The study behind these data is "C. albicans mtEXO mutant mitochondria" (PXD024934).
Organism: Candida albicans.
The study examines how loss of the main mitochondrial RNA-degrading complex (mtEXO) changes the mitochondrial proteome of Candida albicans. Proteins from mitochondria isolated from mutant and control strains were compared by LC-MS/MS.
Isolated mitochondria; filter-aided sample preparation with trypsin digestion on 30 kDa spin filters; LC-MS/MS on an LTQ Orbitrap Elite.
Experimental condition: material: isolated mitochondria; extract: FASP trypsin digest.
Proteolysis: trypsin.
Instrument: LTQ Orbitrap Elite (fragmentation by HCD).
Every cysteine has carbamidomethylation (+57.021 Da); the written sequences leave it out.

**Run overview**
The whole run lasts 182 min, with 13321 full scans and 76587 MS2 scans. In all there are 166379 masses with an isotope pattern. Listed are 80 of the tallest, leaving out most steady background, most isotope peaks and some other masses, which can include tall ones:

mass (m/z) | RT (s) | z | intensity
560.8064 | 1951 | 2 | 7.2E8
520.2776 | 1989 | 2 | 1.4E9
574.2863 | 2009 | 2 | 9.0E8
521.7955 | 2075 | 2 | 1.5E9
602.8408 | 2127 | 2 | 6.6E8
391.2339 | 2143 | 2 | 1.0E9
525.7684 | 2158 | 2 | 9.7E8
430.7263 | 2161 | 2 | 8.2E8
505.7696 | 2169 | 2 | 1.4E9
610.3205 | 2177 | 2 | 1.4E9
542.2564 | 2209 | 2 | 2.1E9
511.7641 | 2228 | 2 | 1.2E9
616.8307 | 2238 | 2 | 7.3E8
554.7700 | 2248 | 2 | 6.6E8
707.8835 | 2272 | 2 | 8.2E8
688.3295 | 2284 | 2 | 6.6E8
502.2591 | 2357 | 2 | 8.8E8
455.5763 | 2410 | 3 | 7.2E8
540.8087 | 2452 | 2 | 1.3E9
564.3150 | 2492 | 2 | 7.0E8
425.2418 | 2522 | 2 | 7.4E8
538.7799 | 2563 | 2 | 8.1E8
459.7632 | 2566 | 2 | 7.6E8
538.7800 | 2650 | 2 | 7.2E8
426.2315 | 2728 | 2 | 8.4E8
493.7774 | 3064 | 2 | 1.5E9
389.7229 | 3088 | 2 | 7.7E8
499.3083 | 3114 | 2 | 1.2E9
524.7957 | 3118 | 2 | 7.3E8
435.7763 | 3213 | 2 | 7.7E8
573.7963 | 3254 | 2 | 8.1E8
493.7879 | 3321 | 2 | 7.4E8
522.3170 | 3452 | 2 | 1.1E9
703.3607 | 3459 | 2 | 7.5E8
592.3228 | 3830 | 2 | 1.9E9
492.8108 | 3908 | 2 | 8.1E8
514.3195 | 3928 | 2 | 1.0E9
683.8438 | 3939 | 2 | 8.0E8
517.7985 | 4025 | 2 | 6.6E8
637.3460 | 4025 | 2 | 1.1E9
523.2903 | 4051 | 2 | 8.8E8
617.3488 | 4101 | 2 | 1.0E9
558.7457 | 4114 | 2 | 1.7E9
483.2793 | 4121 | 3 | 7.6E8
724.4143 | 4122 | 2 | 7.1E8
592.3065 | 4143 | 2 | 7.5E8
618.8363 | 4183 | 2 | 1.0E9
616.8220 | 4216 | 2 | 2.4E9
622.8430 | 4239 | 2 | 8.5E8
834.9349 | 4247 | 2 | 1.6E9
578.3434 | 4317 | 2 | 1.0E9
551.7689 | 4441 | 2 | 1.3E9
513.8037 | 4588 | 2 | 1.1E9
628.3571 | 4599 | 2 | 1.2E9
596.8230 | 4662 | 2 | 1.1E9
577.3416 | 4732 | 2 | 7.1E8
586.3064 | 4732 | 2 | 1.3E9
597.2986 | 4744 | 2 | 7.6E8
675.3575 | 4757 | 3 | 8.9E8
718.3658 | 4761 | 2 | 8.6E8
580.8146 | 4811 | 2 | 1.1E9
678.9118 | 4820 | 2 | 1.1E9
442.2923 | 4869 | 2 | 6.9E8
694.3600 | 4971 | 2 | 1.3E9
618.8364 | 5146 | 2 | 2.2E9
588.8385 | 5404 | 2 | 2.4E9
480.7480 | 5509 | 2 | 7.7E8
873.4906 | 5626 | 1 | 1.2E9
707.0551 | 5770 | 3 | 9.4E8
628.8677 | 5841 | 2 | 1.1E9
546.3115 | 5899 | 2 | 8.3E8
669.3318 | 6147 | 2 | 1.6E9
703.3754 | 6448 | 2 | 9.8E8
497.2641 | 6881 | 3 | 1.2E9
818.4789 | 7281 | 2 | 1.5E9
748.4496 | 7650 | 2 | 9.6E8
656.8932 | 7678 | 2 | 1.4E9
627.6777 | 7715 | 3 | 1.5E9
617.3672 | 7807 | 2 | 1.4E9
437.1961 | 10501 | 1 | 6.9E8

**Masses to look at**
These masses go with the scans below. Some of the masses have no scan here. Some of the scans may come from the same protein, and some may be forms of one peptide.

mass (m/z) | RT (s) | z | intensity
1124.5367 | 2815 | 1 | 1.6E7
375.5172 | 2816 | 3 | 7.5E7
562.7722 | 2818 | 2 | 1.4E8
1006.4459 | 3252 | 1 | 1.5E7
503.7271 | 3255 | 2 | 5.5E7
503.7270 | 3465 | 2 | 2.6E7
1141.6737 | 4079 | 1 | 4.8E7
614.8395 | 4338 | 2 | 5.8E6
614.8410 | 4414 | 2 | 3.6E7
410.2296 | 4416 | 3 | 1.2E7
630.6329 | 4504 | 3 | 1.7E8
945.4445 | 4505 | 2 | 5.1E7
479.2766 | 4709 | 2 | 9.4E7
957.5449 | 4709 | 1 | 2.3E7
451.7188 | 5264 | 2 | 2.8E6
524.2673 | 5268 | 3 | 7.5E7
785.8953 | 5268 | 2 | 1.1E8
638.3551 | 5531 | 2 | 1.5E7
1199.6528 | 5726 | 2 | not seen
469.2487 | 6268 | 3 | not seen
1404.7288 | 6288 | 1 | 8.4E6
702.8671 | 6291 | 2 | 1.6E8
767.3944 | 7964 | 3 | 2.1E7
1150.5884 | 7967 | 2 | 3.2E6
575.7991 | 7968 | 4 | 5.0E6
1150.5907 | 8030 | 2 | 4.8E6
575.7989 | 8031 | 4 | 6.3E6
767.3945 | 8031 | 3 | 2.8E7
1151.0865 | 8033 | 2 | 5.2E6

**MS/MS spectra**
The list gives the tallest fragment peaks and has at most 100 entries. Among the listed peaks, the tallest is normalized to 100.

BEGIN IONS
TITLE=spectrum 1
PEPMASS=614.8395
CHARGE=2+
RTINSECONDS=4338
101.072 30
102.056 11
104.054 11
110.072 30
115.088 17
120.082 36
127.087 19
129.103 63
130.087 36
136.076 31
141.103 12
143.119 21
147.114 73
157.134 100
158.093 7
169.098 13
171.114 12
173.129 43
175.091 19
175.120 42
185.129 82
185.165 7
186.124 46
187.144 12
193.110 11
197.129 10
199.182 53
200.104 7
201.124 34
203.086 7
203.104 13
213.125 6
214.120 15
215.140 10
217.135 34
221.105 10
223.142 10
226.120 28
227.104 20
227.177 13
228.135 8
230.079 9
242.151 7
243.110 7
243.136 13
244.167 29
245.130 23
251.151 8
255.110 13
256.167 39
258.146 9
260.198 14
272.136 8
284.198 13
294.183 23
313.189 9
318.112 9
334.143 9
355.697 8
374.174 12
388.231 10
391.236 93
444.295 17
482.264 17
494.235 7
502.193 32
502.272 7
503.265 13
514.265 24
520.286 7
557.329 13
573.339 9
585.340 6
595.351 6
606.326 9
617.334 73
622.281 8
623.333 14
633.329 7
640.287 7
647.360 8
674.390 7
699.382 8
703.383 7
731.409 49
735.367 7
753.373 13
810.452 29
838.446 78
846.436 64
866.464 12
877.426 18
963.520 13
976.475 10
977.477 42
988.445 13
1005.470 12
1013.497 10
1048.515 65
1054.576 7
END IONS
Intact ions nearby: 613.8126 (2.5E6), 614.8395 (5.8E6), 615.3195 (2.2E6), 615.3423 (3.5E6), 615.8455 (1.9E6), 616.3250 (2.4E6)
First choice: DRIEVPQPFK (99%)
From: 2-oxoglutarate dehydrogenase, mitochondrial (KGD1, A0A1D8PJ26)
Interpreted peaks: 147.114 = y1, 294.183 = y2, 391.236 = y3, 557.329 = y9^2+, 272.136 = b2, 514.265 = b4, 355.697 = b6^2+, 838.446 = b7, 129.103 = y1-H2O, 130.087 = y1-NH3, 502.272 = y4-NH3, 255.110 = b2-NH3, 810.452 = a7, 606.326 = precursor-NH3^2+, 101.072 = imm(Q), 102.056 = imm(E), 120.082 = imm(F)

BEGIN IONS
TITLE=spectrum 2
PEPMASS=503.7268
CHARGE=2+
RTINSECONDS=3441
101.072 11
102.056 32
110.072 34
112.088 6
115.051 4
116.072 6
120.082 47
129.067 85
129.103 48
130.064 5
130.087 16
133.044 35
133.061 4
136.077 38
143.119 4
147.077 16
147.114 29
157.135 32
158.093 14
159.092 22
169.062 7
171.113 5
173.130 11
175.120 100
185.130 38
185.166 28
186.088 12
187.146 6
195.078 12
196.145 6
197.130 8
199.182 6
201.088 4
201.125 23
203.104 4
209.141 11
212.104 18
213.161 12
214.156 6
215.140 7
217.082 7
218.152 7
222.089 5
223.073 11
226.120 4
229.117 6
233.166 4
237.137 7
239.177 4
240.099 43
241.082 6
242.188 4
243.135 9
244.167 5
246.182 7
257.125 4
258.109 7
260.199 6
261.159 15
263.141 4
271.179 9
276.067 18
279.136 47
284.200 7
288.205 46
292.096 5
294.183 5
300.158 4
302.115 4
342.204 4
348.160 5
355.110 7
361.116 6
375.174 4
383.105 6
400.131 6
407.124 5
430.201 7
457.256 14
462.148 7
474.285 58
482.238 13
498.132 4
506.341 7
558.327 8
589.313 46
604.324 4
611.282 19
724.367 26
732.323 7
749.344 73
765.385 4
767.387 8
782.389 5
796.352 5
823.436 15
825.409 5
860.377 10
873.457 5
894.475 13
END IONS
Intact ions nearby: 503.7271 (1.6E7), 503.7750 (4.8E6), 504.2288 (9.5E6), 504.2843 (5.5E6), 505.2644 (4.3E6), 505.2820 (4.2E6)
First choice: EQCDWLR (95%)
From: 2-oxoglutarate dehydrogenase, mitochondrial (KGD1, A0A1D8PJ26)
Interpreted peaks: 175.120 = y1, 288.205 = y2, 474.285 = y3, 589.313 = y4, 749.344 = y5, 375.174 = y5^2+, 258.109 = b2, 158.093 = y1-NH3, 271.179 = y2-NH3, 457.256 = y3-NH3, 732.323 = y5-NH3, 860.377 = y6-NH3, 430.201 = y6-H2O^2+, 240.099 = b2-H2O, 241.082 = b2-NH3, 400.131 = b3-H2O, 102.056 = a1, 462.148 = int. CDW, 101.072 = imm(Q), 112.088 = imm(R-NH3), 133.044 = imm(C(cam)), 159.092 = imm(W)

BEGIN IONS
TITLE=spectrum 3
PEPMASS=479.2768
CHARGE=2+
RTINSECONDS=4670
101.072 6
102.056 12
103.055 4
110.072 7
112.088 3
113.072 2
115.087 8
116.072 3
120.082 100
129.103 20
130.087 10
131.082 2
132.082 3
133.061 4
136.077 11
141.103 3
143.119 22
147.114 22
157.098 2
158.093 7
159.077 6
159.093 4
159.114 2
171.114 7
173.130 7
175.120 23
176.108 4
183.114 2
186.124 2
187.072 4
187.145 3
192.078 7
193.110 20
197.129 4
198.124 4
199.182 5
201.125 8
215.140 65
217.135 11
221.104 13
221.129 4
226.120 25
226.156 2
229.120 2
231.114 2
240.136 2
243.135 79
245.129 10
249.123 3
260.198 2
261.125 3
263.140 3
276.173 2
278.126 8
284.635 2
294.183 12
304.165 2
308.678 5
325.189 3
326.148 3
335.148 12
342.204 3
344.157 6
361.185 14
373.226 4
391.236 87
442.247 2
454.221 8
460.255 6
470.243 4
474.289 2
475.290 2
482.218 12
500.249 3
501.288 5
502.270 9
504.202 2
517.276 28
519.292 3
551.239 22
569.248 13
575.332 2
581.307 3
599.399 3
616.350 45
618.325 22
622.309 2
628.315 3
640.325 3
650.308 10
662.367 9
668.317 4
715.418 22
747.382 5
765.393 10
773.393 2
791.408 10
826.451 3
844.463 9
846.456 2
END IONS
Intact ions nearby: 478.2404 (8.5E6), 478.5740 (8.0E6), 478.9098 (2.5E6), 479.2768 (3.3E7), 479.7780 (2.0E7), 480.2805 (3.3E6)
Against scan 1, this peptide measures about 271.13 Da lighter. Recurring here: scan 1's y1, y2 and y3. Moved by the same mass: scan 1's b4 to 243.135 (b2 here).
First choice: IEVPQPFK (99%)
From: 2-oxoglutarate dehydrogenase, mitochondrial (KGD1, A0A1D8PJ26)
Interpreted peaks: 147.114 = y1, 294.183 = y2, 391.236 = y3, 519.292 = y4, 616.350 = y5, 308.678 = y5^2+, 715.418 = y6, 844.463 = y7, 243.135 = b2, 342.204 = b3, 129.103 = y1-H2O, 130.087 = y1-NH3, 276.173 = y2-H2O, 373.226 = y3-H2O, 501.288 = y4-H2O, 502.270 = y4-NH3, 826.451 = y7-H2O, 215.140 = a2, 197.129 = int. VP, 198.124 = int. PQ-CO, 201.125 = int. EV-CO, 217.135 = int. PF-CO, 226.120 = int. PQ, 229.120 = int. EV, 245.129 = int. PF, 325.189 = int. VPQ, 470.243 = int. PQPF, 101.072 = imm(Q), 102.056 = imm(E), 120.082 = imm(F)

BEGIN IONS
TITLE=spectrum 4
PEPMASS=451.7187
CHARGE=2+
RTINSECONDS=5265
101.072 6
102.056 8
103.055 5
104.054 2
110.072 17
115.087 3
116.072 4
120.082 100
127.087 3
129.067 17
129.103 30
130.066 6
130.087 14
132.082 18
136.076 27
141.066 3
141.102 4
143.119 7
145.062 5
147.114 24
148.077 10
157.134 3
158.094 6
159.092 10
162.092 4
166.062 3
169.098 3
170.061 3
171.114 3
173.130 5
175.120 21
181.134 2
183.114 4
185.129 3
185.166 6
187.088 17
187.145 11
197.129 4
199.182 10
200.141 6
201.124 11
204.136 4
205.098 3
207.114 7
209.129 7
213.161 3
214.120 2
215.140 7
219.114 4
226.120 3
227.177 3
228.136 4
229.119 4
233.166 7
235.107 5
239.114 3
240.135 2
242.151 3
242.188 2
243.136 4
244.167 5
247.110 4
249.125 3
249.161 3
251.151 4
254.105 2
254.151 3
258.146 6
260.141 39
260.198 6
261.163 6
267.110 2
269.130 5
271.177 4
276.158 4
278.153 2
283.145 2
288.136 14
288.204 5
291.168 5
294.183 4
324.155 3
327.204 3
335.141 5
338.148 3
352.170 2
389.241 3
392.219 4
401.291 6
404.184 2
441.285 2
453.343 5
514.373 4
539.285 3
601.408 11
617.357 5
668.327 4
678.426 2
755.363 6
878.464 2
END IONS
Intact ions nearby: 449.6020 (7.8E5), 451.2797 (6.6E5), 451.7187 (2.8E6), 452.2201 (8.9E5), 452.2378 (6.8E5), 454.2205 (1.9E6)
First choice: FSEFTGSK (85%) or another sequence or form (15%)
From: 2-oxoglutarate dehydrogenase, mitochondrial (KGD1, A0A1D8PJ26)
Interpreted peaks: 147.114 = y1, 291.168 = y3, 392.219 = y4, 539.285 = y5, 668.327 = y6, 755.363 = y7, 235.107 = b2, 129.103 = y1-H2O, 130.087 = y1-NH3, 207.114 = a2, 102.056 = imm(E), 120.082 = imm(F)

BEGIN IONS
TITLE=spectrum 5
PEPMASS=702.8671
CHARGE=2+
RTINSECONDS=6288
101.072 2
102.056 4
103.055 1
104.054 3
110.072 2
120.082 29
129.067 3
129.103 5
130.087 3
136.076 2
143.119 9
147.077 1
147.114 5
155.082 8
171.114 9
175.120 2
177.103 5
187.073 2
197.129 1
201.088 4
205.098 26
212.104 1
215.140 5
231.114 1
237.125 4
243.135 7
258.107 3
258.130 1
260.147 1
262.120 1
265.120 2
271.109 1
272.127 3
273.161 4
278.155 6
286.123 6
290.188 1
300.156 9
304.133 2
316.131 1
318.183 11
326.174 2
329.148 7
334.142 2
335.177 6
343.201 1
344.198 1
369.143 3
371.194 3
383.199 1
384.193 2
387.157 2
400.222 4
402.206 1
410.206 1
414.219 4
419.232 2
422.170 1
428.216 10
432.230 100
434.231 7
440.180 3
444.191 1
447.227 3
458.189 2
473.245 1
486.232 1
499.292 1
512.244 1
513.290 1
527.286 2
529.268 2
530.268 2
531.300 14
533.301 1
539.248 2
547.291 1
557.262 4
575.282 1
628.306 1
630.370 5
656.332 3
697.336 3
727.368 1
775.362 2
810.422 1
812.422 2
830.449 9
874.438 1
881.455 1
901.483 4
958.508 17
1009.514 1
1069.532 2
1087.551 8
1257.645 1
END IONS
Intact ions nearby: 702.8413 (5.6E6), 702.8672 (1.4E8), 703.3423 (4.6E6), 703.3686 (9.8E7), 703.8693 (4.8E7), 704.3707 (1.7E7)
First choice: FGLEGAEAVVPGMK (99%)
From: 2-oxoglutarate dehydrogenase, mitochondrial (KGD1, A0A1D8PJ26)
Interpreted peaks: 147.114 = y1, 278.155 = y2, 335.177 = y3, 432.230 = y4, 531.300 = y5, 630.370 = y6, 830.449 = y8, 901.483 = y9, 958.508 = y10, 1087.551 = y11, 205.098 = b2, 318.183 = b3, 447.227 = b4, 575.282 = b6, 775.362 = b8, 874.438 = b9, 129.103 = y1-H2O, 130.087 = y1-NH3, 260.147 = y2-H2O, 414.219 = y4-H2O, 1069.532 = y11-H2O, 486.232 = b5-H2O, 177.103 = a2, 290.188 = a3, 419.232 = a4, 547.291 = a6, 101.072 = int. GA-CO, 129.067 = int. GA, 143.119 = int. GL-CO, 155.082 = int. PG, 171.114 = int. GL, 187.073 = int. EG, 197.129 = int. VP, 201.088 = int. AE, 215.140 = int. LE-CO, 243.135 = int. LE, 272.127 = int. AEA, 286.123 = int. PGM, 300.156 = int. GLE, 329.148 = int. GAEA, 371.194 = int. LEGA, 102.056 = imm(E), 104.054 = imm(M), 120.082 = imm(F)

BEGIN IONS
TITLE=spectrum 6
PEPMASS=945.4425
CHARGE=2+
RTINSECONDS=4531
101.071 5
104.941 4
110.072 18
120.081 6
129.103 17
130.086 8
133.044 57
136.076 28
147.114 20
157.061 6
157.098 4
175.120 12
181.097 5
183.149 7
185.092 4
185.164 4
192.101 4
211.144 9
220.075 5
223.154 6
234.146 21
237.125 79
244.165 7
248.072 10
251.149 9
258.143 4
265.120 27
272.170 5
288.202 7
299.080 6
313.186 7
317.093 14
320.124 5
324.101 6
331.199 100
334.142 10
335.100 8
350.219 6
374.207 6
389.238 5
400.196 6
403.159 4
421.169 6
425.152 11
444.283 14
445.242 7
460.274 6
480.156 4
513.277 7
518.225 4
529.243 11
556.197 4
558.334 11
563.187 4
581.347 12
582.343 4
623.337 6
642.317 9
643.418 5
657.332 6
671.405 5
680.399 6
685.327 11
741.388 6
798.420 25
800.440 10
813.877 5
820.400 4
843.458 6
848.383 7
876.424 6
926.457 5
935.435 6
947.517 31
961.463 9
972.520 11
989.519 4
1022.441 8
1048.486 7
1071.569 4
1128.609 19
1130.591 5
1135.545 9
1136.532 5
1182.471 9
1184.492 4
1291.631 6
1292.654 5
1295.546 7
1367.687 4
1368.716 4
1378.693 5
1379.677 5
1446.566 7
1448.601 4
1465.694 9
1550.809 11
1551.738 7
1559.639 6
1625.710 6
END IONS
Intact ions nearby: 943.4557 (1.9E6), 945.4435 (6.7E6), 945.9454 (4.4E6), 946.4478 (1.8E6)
First choice: TYCSSYGVEYVHIPSK (99%)
From: 2-oxoglutarate dehydrogenase, mitochondrial (KGD1, A0A1D8PJ26)
Interpreted peaks: 147.114 = y1, 234.146 = y2, 331.199 = y3, 444.283 = y4, 581.347 = y5, 972.520 = y8, 1128.609 = y10, 1378.693 = y12, 265.120 = b2, 425.152 = b3, 129.103 = y1-H2O, 130.086 = y1-NH3, 313.186 = y3-H2O, 237.125 = a2, 350.219 = int. VHI, 400.196 = int. YVH, 529.243 = int. EYVH, 110.072 = imm(H), 133.044 = imm(C(cam)), 136.076 = imm(Y)

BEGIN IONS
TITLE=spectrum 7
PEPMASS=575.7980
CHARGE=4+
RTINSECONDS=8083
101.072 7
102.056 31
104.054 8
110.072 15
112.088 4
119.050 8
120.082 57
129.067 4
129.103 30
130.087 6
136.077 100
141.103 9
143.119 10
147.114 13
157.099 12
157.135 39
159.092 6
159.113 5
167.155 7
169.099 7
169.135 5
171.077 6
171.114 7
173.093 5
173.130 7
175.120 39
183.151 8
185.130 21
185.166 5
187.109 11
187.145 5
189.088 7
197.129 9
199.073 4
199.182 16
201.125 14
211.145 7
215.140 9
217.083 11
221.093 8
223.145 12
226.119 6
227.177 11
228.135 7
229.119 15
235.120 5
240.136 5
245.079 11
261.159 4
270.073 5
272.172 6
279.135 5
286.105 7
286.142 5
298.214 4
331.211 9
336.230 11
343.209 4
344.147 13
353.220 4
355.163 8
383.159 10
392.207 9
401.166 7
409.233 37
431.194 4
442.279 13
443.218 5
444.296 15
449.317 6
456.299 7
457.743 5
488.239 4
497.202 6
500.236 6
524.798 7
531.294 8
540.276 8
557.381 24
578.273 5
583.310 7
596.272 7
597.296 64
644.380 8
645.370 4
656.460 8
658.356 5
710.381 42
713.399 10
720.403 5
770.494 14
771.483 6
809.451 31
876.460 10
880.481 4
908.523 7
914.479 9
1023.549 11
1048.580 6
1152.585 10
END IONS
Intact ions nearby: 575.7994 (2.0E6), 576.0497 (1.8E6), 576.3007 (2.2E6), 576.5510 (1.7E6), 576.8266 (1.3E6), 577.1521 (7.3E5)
First choice: ALIDTSVEYGVEDVVIGMPHR (99%)
From: 2-oxoglutarate dehydrogenase, mitochondrial (KGD1, A0A1D8PJ26)
Interpreted peaks: 175.120 = y1, 409.233 = y3, 540.276 = y4, 597.296 = y5, 710.381 = y6, 809.451 = y7, 908.523 = y8, 1023.549 = y9, 1152.585 = y10, 185.130 = b2, 298.214 = b3, 392.207 = y3-NH3, 583.310 = b6-H2O, 157.135 = a2, 286.142 = int. GVE, 344.147 = int. VED, 401.166 = int. GVED, 443.218 = int. VEDV, 102.056 = imm(E), 104.054 = imm(M), 110.072 = imm(H), 112.088 = imm(R-NH3), 136.077 = imm(Y)

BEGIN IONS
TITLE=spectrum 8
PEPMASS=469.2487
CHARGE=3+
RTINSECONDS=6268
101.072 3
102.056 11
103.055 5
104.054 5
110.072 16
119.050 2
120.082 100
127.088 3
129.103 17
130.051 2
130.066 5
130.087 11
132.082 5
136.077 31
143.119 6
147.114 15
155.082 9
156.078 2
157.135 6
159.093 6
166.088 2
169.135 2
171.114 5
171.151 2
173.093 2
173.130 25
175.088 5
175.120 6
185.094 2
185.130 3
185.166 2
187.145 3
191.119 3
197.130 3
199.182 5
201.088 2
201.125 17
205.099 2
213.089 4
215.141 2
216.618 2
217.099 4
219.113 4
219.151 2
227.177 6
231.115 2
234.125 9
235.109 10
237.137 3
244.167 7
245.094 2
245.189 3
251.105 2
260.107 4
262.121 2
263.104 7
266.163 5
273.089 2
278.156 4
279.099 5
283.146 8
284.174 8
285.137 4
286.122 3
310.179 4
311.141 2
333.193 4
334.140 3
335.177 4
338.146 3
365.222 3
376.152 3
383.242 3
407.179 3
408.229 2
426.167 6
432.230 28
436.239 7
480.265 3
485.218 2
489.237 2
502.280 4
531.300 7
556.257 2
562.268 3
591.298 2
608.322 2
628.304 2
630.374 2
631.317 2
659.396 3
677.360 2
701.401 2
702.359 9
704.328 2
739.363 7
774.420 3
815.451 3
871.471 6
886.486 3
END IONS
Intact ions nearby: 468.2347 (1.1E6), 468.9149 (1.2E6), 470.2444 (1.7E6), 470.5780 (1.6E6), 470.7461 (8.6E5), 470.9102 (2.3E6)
First choice: FGLEGAEAVVPGMK isolated at M+1 (99%)
From: 2-oxoglutarate dehydrogenase, mitochondrial (KGD1, A0A1D8PJ26)
Interpreted peaks: 147.114 = y1, 278.156 = y2, 335.177 = y3, 432.230 = y4, 216.618 = y4^2+, 531.300 = y5, 630.374 = y6, 701.401 = y7, 205.099 = b2, 704.328 = b7, 129.103 = y1-H2O, 130.087 = y1-NH3, 286.122 = int. PGM, 102.056 = imm(E), 104.054 = imm(M), 120.082 = imm(F)

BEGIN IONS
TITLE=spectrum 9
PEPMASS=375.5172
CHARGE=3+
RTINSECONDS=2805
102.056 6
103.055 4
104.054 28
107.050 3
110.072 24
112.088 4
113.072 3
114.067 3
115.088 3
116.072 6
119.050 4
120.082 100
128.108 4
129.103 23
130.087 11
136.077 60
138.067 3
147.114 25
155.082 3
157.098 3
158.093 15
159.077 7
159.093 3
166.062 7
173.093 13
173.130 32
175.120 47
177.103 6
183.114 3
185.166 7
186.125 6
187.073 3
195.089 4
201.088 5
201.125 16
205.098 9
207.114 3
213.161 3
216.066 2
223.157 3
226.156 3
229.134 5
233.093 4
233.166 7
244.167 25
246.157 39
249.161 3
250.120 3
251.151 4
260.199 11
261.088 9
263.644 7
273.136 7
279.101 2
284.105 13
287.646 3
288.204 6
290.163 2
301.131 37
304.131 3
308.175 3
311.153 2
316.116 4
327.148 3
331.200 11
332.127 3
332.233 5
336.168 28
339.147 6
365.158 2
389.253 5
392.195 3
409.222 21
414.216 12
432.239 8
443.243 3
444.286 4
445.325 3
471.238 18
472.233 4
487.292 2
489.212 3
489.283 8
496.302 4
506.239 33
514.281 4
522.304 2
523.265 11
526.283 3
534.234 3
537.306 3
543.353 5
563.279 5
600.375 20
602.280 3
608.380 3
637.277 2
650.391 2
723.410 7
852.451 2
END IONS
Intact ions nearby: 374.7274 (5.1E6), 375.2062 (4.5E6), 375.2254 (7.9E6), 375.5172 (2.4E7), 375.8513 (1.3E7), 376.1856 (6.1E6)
First choice: YHLGMNYAR (99%)
From: 2-oxoglutarate dehydrogenase, mitochondrial (KGD1, A0A1D8PJ26)
Interpreted peaks: 175.120 = y1, 246.157 = y2, 409.222 = y3, 523.265 = y4, 301.131 = b2, 414.216 = b3, 471.238 = b4, 602.280 = b5, 158.093 = y1-NH3, 229.134 = y2-NH3, 392.195 = y3-NH3, 506.239 = y4-NH3, 637.277 = y5-NH3, 273.136 = a2, 443.243 = a4, 308.175 = int. HLG, 104.054 = imm(M), 110.072 = imm(H), 112.088 = imm(R-NH3), 136.077 = imm(Y)

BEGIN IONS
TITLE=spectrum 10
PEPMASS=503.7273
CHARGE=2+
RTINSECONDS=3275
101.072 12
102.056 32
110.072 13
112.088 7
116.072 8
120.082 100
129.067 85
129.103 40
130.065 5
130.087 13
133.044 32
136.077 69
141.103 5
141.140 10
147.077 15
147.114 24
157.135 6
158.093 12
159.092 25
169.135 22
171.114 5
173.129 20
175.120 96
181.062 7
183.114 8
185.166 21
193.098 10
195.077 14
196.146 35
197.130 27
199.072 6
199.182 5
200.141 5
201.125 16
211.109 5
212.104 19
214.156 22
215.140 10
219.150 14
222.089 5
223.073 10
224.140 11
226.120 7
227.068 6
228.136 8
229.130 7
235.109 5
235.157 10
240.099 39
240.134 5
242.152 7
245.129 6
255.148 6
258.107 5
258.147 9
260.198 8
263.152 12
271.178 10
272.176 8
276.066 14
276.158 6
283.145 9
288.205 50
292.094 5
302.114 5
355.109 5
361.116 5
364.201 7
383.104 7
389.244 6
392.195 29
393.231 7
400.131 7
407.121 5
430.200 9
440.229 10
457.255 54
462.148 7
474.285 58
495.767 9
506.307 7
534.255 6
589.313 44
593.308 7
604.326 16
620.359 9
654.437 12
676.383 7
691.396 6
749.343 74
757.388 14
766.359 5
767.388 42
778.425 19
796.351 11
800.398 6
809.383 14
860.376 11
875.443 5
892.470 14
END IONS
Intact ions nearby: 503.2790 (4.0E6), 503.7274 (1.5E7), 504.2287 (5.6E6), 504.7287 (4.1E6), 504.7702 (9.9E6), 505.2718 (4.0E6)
Same precursor as scan 2, but 3 min earlier. The peaks in common include that scan's b2, y1, y2, y3, y4 and y5.
First choice: EQCDWLR (98%)
From: 2-oxoglutarate dehydrogenase, mitochondrial (KGD1, A0A1D8PJ26)
Interpreted peaks: 175.120 = y1, 288.205 = y2, 474.285 = y3, 589.313 = y4, 749.343 = y5, 258.107 = b2, 158.093 = y1-NH3, 271.178 = y2-NH3, 457.255 = y3-NH3, 860.376 = y6-NH3, 430.200 = y6-H2O^2+, 240.099 = b2-H2O, 400.131 = b3-H2O, 102.056 = a1, 462.148 = int. CDW, 101.072 = imm(Q), 112.088 = imm(R-NH3), 133.044 = imm(C(cam)), 159.092 = imm(W)

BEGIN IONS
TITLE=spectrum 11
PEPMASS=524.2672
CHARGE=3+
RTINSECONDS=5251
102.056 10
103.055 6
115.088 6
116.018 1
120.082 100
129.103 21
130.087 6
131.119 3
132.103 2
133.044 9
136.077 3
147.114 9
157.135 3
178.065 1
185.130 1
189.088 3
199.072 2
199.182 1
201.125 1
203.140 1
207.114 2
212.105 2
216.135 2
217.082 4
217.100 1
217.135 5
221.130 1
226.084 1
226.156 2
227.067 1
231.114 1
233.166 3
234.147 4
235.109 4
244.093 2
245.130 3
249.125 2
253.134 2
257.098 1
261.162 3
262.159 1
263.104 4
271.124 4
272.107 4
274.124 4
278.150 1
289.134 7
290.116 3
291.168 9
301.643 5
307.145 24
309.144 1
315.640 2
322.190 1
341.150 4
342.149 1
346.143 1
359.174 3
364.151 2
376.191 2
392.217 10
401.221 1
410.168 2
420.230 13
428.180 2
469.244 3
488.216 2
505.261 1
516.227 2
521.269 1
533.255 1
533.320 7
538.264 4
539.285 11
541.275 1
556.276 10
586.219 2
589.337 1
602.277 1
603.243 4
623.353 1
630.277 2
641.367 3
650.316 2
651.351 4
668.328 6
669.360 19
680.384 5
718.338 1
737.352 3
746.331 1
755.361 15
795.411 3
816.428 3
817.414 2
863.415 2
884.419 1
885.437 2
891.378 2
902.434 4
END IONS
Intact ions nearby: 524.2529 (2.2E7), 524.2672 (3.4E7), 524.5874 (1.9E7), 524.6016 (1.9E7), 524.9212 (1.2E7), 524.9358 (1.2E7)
Compared with scan 4, the neutral mass is about 668.36 Da heavier. Recurring here: that scan's y1, y3, y4, y5, y6 and y7.
First choice: KPNESIFSEFTGSK (99%)
From: 2-oxoglutarate dehydrogenase, mitochondrial (KGD1, A0A1D8PJ26)
Interpreted peaks: 147.114 = y1, 234.147 = y2, 291.168 = y3, 392.217 = y4, 539.285 = y5, 668.328 = y6, 755.361 = y7, 902.434 = y8, 226.156 = b2, 469.244 = b4, 556.276 = b5, 669.360 = b6, 816.428 = b7, 129.103 = y1-H2O, 130.087 = y1-NH3, 216.135 = y2-H2O, 650.316 = y6-H2O, 737.352 = y7-H2O, 884.419 = y8-H2O, 322.190 = b3-H2O, 538.264 = b5-H2O, 651.351 = b6-H2O, 641.367 = a6, 189.088 = int. ES-CO, 199.072 = int. ES-H2O, 201.125 = int. SI, 207.114 = int. FS-CO, 212.105 = int. PN, 217.082 = int. ES, 217.100 = int. FS-H2O, 221.130 = int. FT-CO, 226.084 = int. NE-H2O, 231.114 = int. FT-H2O, 233.166 = int. IF-CO, 235.109 = int. FS, 244.093 = int. NE, 249.125 = int. FT, 261.162 = int. IF, 341.150 = int. PNE, 346.143 = int. FSE-H2O, 364.151 = int. FSE, 428.180 = int. PNES, 102.056 = imm(E), 120.082 = imm(F)
Probably mixed in: CKPFNEDFLLCK, 3+, precursor 524.25. Ions: 289.134 = b2, 307.145 = y2, 420.230 = y3, 533.255 = b4, 680.384 = y5, 795.411 = y6, 891.378 = b7

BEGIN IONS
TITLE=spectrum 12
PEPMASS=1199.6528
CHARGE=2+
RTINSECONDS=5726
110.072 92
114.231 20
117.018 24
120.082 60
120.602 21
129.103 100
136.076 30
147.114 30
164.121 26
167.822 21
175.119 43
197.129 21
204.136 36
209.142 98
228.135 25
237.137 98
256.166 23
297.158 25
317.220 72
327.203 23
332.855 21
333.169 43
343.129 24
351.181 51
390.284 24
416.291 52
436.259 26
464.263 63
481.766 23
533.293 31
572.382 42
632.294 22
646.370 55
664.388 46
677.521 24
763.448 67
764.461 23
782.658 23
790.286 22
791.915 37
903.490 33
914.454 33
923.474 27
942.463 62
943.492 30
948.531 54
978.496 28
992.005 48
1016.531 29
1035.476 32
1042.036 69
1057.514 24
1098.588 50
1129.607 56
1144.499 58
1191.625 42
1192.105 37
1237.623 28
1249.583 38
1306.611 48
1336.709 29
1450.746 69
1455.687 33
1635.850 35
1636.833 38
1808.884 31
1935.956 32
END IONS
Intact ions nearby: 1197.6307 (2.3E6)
First choice: HVNLSIVANPSHLEAEDGVVLGK (90%)
From: 2-oxoglutarate dehydrogenase, mitochondrial (KGD1, A0A1D8PJ26)
Interpreted peaks: 147.114 = y1, 204.136 = y2, 317.220 = y3, 416.291 = y4, 572.382 = y6, 1016.531 = y10, 1129.607 = y11, 1450.746 = y14, 1635.850 = y16, 237.137 = b2, 351.181 = b3, 464.263 = b4, 664.388 = b6, 763.448 = b7, 948.531 = b9, 791.915 = b15^2+, 942.463 = b18^2+, 992.005 = b19^2+, 129.103 = y1-H2O, 333.169 = b3-H2O, 533.293 = b5-H2O, 646.370 = b6-H2O, 1808.884 = b17-H2O, 209.142 = a2, 228.135 = int. NL, 256.166 = int. GVV, 327.203 = int. VNL, 110.072 = imm(H)

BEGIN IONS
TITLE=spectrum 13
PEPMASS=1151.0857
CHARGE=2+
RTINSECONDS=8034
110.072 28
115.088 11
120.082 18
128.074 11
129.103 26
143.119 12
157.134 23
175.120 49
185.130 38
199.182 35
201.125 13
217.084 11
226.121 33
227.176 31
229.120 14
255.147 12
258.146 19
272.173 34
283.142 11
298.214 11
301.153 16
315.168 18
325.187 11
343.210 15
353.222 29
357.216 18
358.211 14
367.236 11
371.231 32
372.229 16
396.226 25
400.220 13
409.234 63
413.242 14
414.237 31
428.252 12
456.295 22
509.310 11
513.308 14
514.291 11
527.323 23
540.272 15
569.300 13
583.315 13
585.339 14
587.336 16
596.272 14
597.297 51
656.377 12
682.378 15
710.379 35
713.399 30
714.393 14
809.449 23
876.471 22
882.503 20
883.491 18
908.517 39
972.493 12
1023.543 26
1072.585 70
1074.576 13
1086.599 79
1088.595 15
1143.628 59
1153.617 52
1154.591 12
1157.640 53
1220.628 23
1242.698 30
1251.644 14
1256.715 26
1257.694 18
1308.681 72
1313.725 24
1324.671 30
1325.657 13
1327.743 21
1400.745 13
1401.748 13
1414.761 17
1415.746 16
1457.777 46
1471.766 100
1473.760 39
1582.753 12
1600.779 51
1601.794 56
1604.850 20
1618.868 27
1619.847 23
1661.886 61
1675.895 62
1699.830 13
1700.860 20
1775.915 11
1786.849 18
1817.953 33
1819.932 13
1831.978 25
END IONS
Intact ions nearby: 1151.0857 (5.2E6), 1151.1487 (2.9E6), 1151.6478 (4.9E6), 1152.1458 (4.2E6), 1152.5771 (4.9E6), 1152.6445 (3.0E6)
First choice: ALIDTSVEYGVEDVVIGMPHR isolated at M+1 (98%)
From: 2-oxoglutarate dehydrogenase, mitochondrial (KGD1, A0A1D8PJ26)
Interpreted peaks: 175.120 = y1, 409.234 = y3, 540.272 = y4, 597.297 = y5, 710.379 = y6, 809.449 = y7, 908.517 = y8, 1023.543 = y9, 1251.644 = y11, 1308.681 = y12, 1600.779 = y14, 185.130 = b2, 298.214 = b3, 413.242 = b4, 514.291 = b5, 1582.753 = y14-H2O, 583.315 = b6-H2O, 682.378 = b7-H2O, 157.134 = a2, 110.072 = imm(H), 1601.794 = y14 isotope

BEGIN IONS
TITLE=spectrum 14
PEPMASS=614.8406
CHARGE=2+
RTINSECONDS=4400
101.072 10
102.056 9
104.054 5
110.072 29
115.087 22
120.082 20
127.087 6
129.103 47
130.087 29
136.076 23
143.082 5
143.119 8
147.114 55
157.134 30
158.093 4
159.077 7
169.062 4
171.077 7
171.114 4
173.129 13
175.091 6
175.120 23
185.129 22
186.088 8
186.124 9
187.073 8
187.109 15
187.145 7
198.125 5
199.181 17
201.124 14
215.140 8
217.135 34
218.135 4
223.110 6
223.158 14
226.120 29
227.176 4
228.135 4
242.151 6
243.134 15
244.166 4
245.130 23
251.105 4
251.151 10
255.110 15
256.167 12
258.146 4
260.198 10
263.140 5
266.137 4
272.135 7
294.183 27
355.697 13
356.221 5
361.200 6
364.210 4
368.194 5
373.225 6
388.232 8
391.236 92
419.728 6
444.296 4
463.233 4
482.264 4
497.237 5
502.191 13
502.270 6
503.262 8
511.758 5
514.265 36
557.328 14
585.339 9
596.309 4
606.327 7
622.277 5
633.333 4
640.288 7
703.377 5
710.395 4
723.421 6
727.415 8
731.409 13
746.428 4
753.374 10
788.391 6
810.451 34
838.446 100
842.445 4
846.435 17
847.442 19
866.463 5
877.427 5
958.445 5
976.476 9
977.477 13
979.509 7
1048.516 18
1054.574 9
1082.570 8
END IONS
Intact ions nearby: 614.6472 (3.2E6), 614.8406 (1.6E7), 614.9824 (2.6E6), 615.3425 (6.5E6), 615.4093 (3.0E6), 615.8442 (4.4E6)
Same precursor as scan 1. Recurring here: scan 1's b2, b4, b6^2+, b7, y1, y2, y3 and y9^2+.
First choice: DRIEVPQPFK (99%)
From: 2-oxoglutarate dehydrogenase, mitochondrial (KGD1, A0A1D8PJ26)
Interpreted peaks: 147.114 = y1, 294.183 = y2, 391.236 = y3, 557.328 = y9^2+, 272.135 = b2, 514.265 = b4, 355.697 = b6^2+, 838.446 = b7, 419.728 = b7^2+, 1082.570 = b9, 129.103 = y1-H2O, 130.087 = y1-NH3, 373.225 = y3-H2O, 502.270 = y4-NH3, 255.110 = b2-NH3, 368.194 = b3-NH3, 497.237 = b4-NH3, 596.309 = b5-NH3, 810.451 = a7, 1054.574 = a9, 606.327 = precursor-NH3^2+, 101.072 = imm(Q), 102.056 = imm(E), 120.082 = imm(F)
Probably mixed in: HLQCTLIEGSSLDNVR, 3+, precursor 614.65. Ions: 175.120 = y1, 251.151 = b2, 388.232 = y3, 503.262 = y4, 640.288 = b5, 703.377 = y6, 753.374 = b6, 866.463 = b7, 976.476 = y9

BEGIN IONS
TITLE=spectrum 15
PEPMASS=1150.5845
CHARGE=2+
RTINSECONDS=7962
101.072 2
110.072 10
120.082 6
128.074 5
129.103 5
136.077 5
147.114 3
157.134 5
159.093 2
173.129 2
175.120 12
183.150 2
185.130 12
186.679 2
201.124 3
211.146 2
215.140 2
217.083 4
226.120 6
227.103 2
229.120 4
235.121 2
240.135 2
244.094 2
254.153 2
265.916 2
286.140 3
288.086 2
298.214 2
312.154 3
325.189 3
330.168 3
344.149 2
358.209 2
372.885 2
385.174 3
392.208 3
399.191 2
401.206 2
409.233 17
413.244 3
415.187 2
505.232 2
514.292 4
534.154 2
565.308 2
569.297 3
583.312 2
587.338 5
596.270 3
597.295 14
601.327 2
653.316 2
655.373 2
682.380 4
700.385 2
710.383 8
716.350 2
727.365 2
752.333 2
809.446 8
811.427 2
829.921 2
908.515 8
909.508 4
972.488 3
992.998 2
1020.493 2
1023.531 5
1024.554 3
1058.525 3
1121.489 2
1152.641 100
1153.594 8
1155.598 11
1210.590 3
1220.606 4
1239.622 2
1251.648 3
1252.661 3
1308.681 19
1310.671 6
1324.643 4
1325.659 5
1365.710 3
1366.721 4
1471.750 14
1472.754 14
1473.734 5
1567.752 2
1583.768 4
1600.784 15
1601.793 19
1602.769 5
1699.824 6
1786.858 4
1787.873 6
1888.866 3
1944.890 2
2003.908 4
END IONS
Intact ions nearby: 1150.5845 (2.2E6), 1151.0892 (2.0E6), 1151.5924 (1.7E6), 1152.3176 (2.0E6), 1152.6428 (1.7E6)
The same neutral mass as scan 7, at another charge, but 2 min earlier. The peaks in common include scan 7's b3, y1, y3, y5, y6, y7, y8 and y9.
First choice: ALIDTSVEYGVEDVVIGMPHR (99%)
From: 2-oxoglutarate dehydrogenase, mitochondrial (KGD1, A0A1D8PJ26)
Interpreted peaks: 175.120 = y1, 409.233 = y3, 597.295 = y5, 710.383 = y6, 809.446 = y7, 908.515 = y8, 1023.531 = y9, 1251.648 = y11, 1308.681 = y12, 1471.750 = y13, 1600.784 = y14, 1699.824 = y15, 1786.858 = y16, 1058.525 = y19^2+, 185.130 = b2, 298.214 = b3, 413.244 = b4, 514.292 = b5, 601.327 = b6, 700.385 = b7, 392.208 = y3-NH3, 727.365 = y13-H2O^2+, 1583.768 = y14-NH3, 992.998 = y18-H2O^2+, 583.312 = b6-H2O, 682.380 = b7-H2O, 811.427 = b8-H2O, 1473.734 = b14-H2O, 157.134 = a2, 286.140 = int. GVE, 330.168 = int. IDT, 344.149 = int. VED, 110.072 = imm(H), 136.077 = imm(Y), 1252.661 = y11 isotope, 1472.754 = y13 isotope, 1601.793 = y14 isotope, 1787.873 = y16 isotope

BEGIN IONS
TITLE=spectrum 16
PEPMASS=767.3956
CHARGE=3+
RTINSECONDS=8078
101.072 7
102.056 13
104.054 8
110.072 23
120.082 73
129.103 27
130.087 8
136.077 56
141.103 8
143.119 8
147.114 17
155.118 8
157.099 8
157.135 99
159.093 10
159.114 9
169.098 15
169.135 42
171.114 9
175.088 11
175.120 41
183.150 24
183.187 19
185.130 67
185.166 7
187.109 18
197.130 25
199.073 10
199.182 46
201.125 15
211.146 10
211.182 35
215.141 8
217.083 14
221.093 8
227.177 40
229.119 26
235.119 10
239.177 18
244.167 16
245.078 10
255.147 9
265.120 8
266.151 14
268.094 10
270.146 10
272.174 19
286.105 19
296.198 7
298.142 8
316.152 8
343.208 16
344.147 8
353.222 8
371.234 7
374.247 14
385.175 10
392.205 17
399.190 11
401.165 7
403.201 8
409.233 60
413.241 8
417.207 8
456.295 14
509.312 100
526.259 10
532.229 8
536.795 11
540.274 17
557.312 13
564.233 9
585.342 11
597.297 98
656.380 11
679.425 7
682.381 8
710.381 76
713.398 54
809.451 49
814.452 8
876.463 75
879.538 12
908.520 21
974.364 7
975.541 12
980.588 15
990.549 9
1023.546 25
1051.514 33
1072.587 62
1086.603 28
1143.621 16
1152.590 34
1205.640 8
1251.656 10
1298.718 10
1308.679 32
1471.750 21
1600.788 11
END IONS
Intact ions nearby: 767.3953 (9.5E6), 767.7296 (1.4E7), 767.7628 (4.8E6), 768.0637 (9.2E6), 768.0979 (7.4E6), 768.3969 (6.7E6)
The same neutral mass as scan 7, in a different charge state and at about the same time. Shared peaks include scan 7's y3, y4, y5, y6, y7, y8, y9 and y10.
First choice: ALIDTSVEYGVEDVVIGMPHR (99%)
From: 2-oxoglutarate dehydrogenase, mitochondrial (KGD1, A0A1D8PJ26)
Interpreted peaks: 175.120 = y1, 409.233 = y3, 540.274 = y4, 597.297 = y5, 710.381 = y6, 809.451 = y7, 908.520 = y8, 1023.546 = y9, 1152.590 = y10, 1251.656 = y11, 1308.679 = y12, 1471.750 = y13, 1600.788 = y14, 185.130 = b2, 413.241 = b4, 392.205 = y3-NH3, 682.381 = b7-H2O, 157.135 = a2, 298.142 = int. SVE-H2O, 316.152 = int. SVE, 344.147 = int. VED, 102.056 = imm(E), 104.054 = imm(M), 110.072 = imm(H), 136.077 = imm(Y)

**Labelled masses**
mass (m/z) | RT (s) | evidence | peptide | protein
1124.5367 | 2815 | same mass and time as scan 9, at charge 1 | YHLGMNYAR | KGD1
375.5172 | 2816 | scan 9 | YHLGMNYAR | KGD1
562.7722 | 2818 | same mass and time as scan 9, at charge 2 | YHLGMNYAR | KGD1
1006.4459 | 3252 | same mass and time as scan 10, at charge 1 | EQCDWLR | KGD1
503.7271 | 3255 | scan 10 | EQCDWLR | KGD1
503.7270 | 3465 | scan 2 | EQCDWLR | KGD1
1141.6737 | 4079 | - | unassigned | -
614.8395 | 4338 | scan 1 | DRIEVPQPFK | KGD1
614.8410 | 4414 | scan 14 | DRIEVPQPFK | KGD1
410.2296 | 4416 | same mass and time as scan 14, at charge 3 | DRIEVPQPFK | KGD1
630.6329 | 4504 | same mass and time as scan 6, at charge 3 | TYCSSYGVEYVHIPSK | KGD1
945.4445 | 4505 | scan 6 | TYCSSYGVEYVHIPSK | KGD1
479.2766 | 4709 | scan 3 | IEVPQPFK | KGD1
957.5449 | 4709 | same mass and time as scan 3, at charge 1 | IEVPQPFK | KGD1
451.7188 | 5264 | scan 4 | FSEFTGSK | KGD1
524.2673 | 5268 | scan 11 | KPNESIFSEFTGSK | KGD1
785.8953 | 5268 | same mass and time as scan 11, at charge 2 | KPNESIFSEFTGSK | KGD1
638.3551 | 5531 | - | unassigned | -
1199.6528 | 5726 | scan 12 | HVNLSIVANPSHLEAEDGVVLGK | KGD1
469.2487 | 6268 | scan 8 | FGLEGAEAVVPGMK isolated at M+1 | KGD1
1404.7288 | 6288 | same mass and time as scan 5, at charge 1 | FGLEGAEAVVPGMK | KGD1
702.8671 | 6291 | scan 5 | FGLEGAEAVVPGMK | KGD1
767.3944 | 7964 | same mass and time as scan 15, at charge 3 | ALIDTSVEYGVEDVVIGMPHR | KGD1
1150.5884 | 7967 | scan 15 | ALIDTSVEYGVEDVVIGMPHR | KGD1
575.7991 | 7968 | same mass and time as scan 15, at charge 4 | ALIDTSVEYGVEDVVIGMPHR | KGD1
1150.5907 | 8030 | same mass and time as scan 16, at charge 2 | ALIDTSVEYGVEDVVIGMPHR | KGD1
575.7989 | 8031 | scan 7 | ALIDTSVEYGVEDVVIGMPHR | KGD1
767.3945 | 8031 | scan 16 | ALIDTSVEYGVEDVVIGMPHR | KGD1
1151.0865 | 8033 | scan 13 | ALIDTSVEYGVEDVVIGMPHR isolated at M+1 | KGD1

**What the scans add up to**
- Scans 1, 2, 3, 4, 5, 6, 7, 8, 9, 10, 11, 12, 13, 14, 15 and 16: 10 peptides of 2-oxoglutarate dehydrogenase, mitochondrial (KGD1, A0A1D8PJ26). These scans cover residues 196-228, 261-295, 307-320, 331-339 and 346-368 of its 996 residues.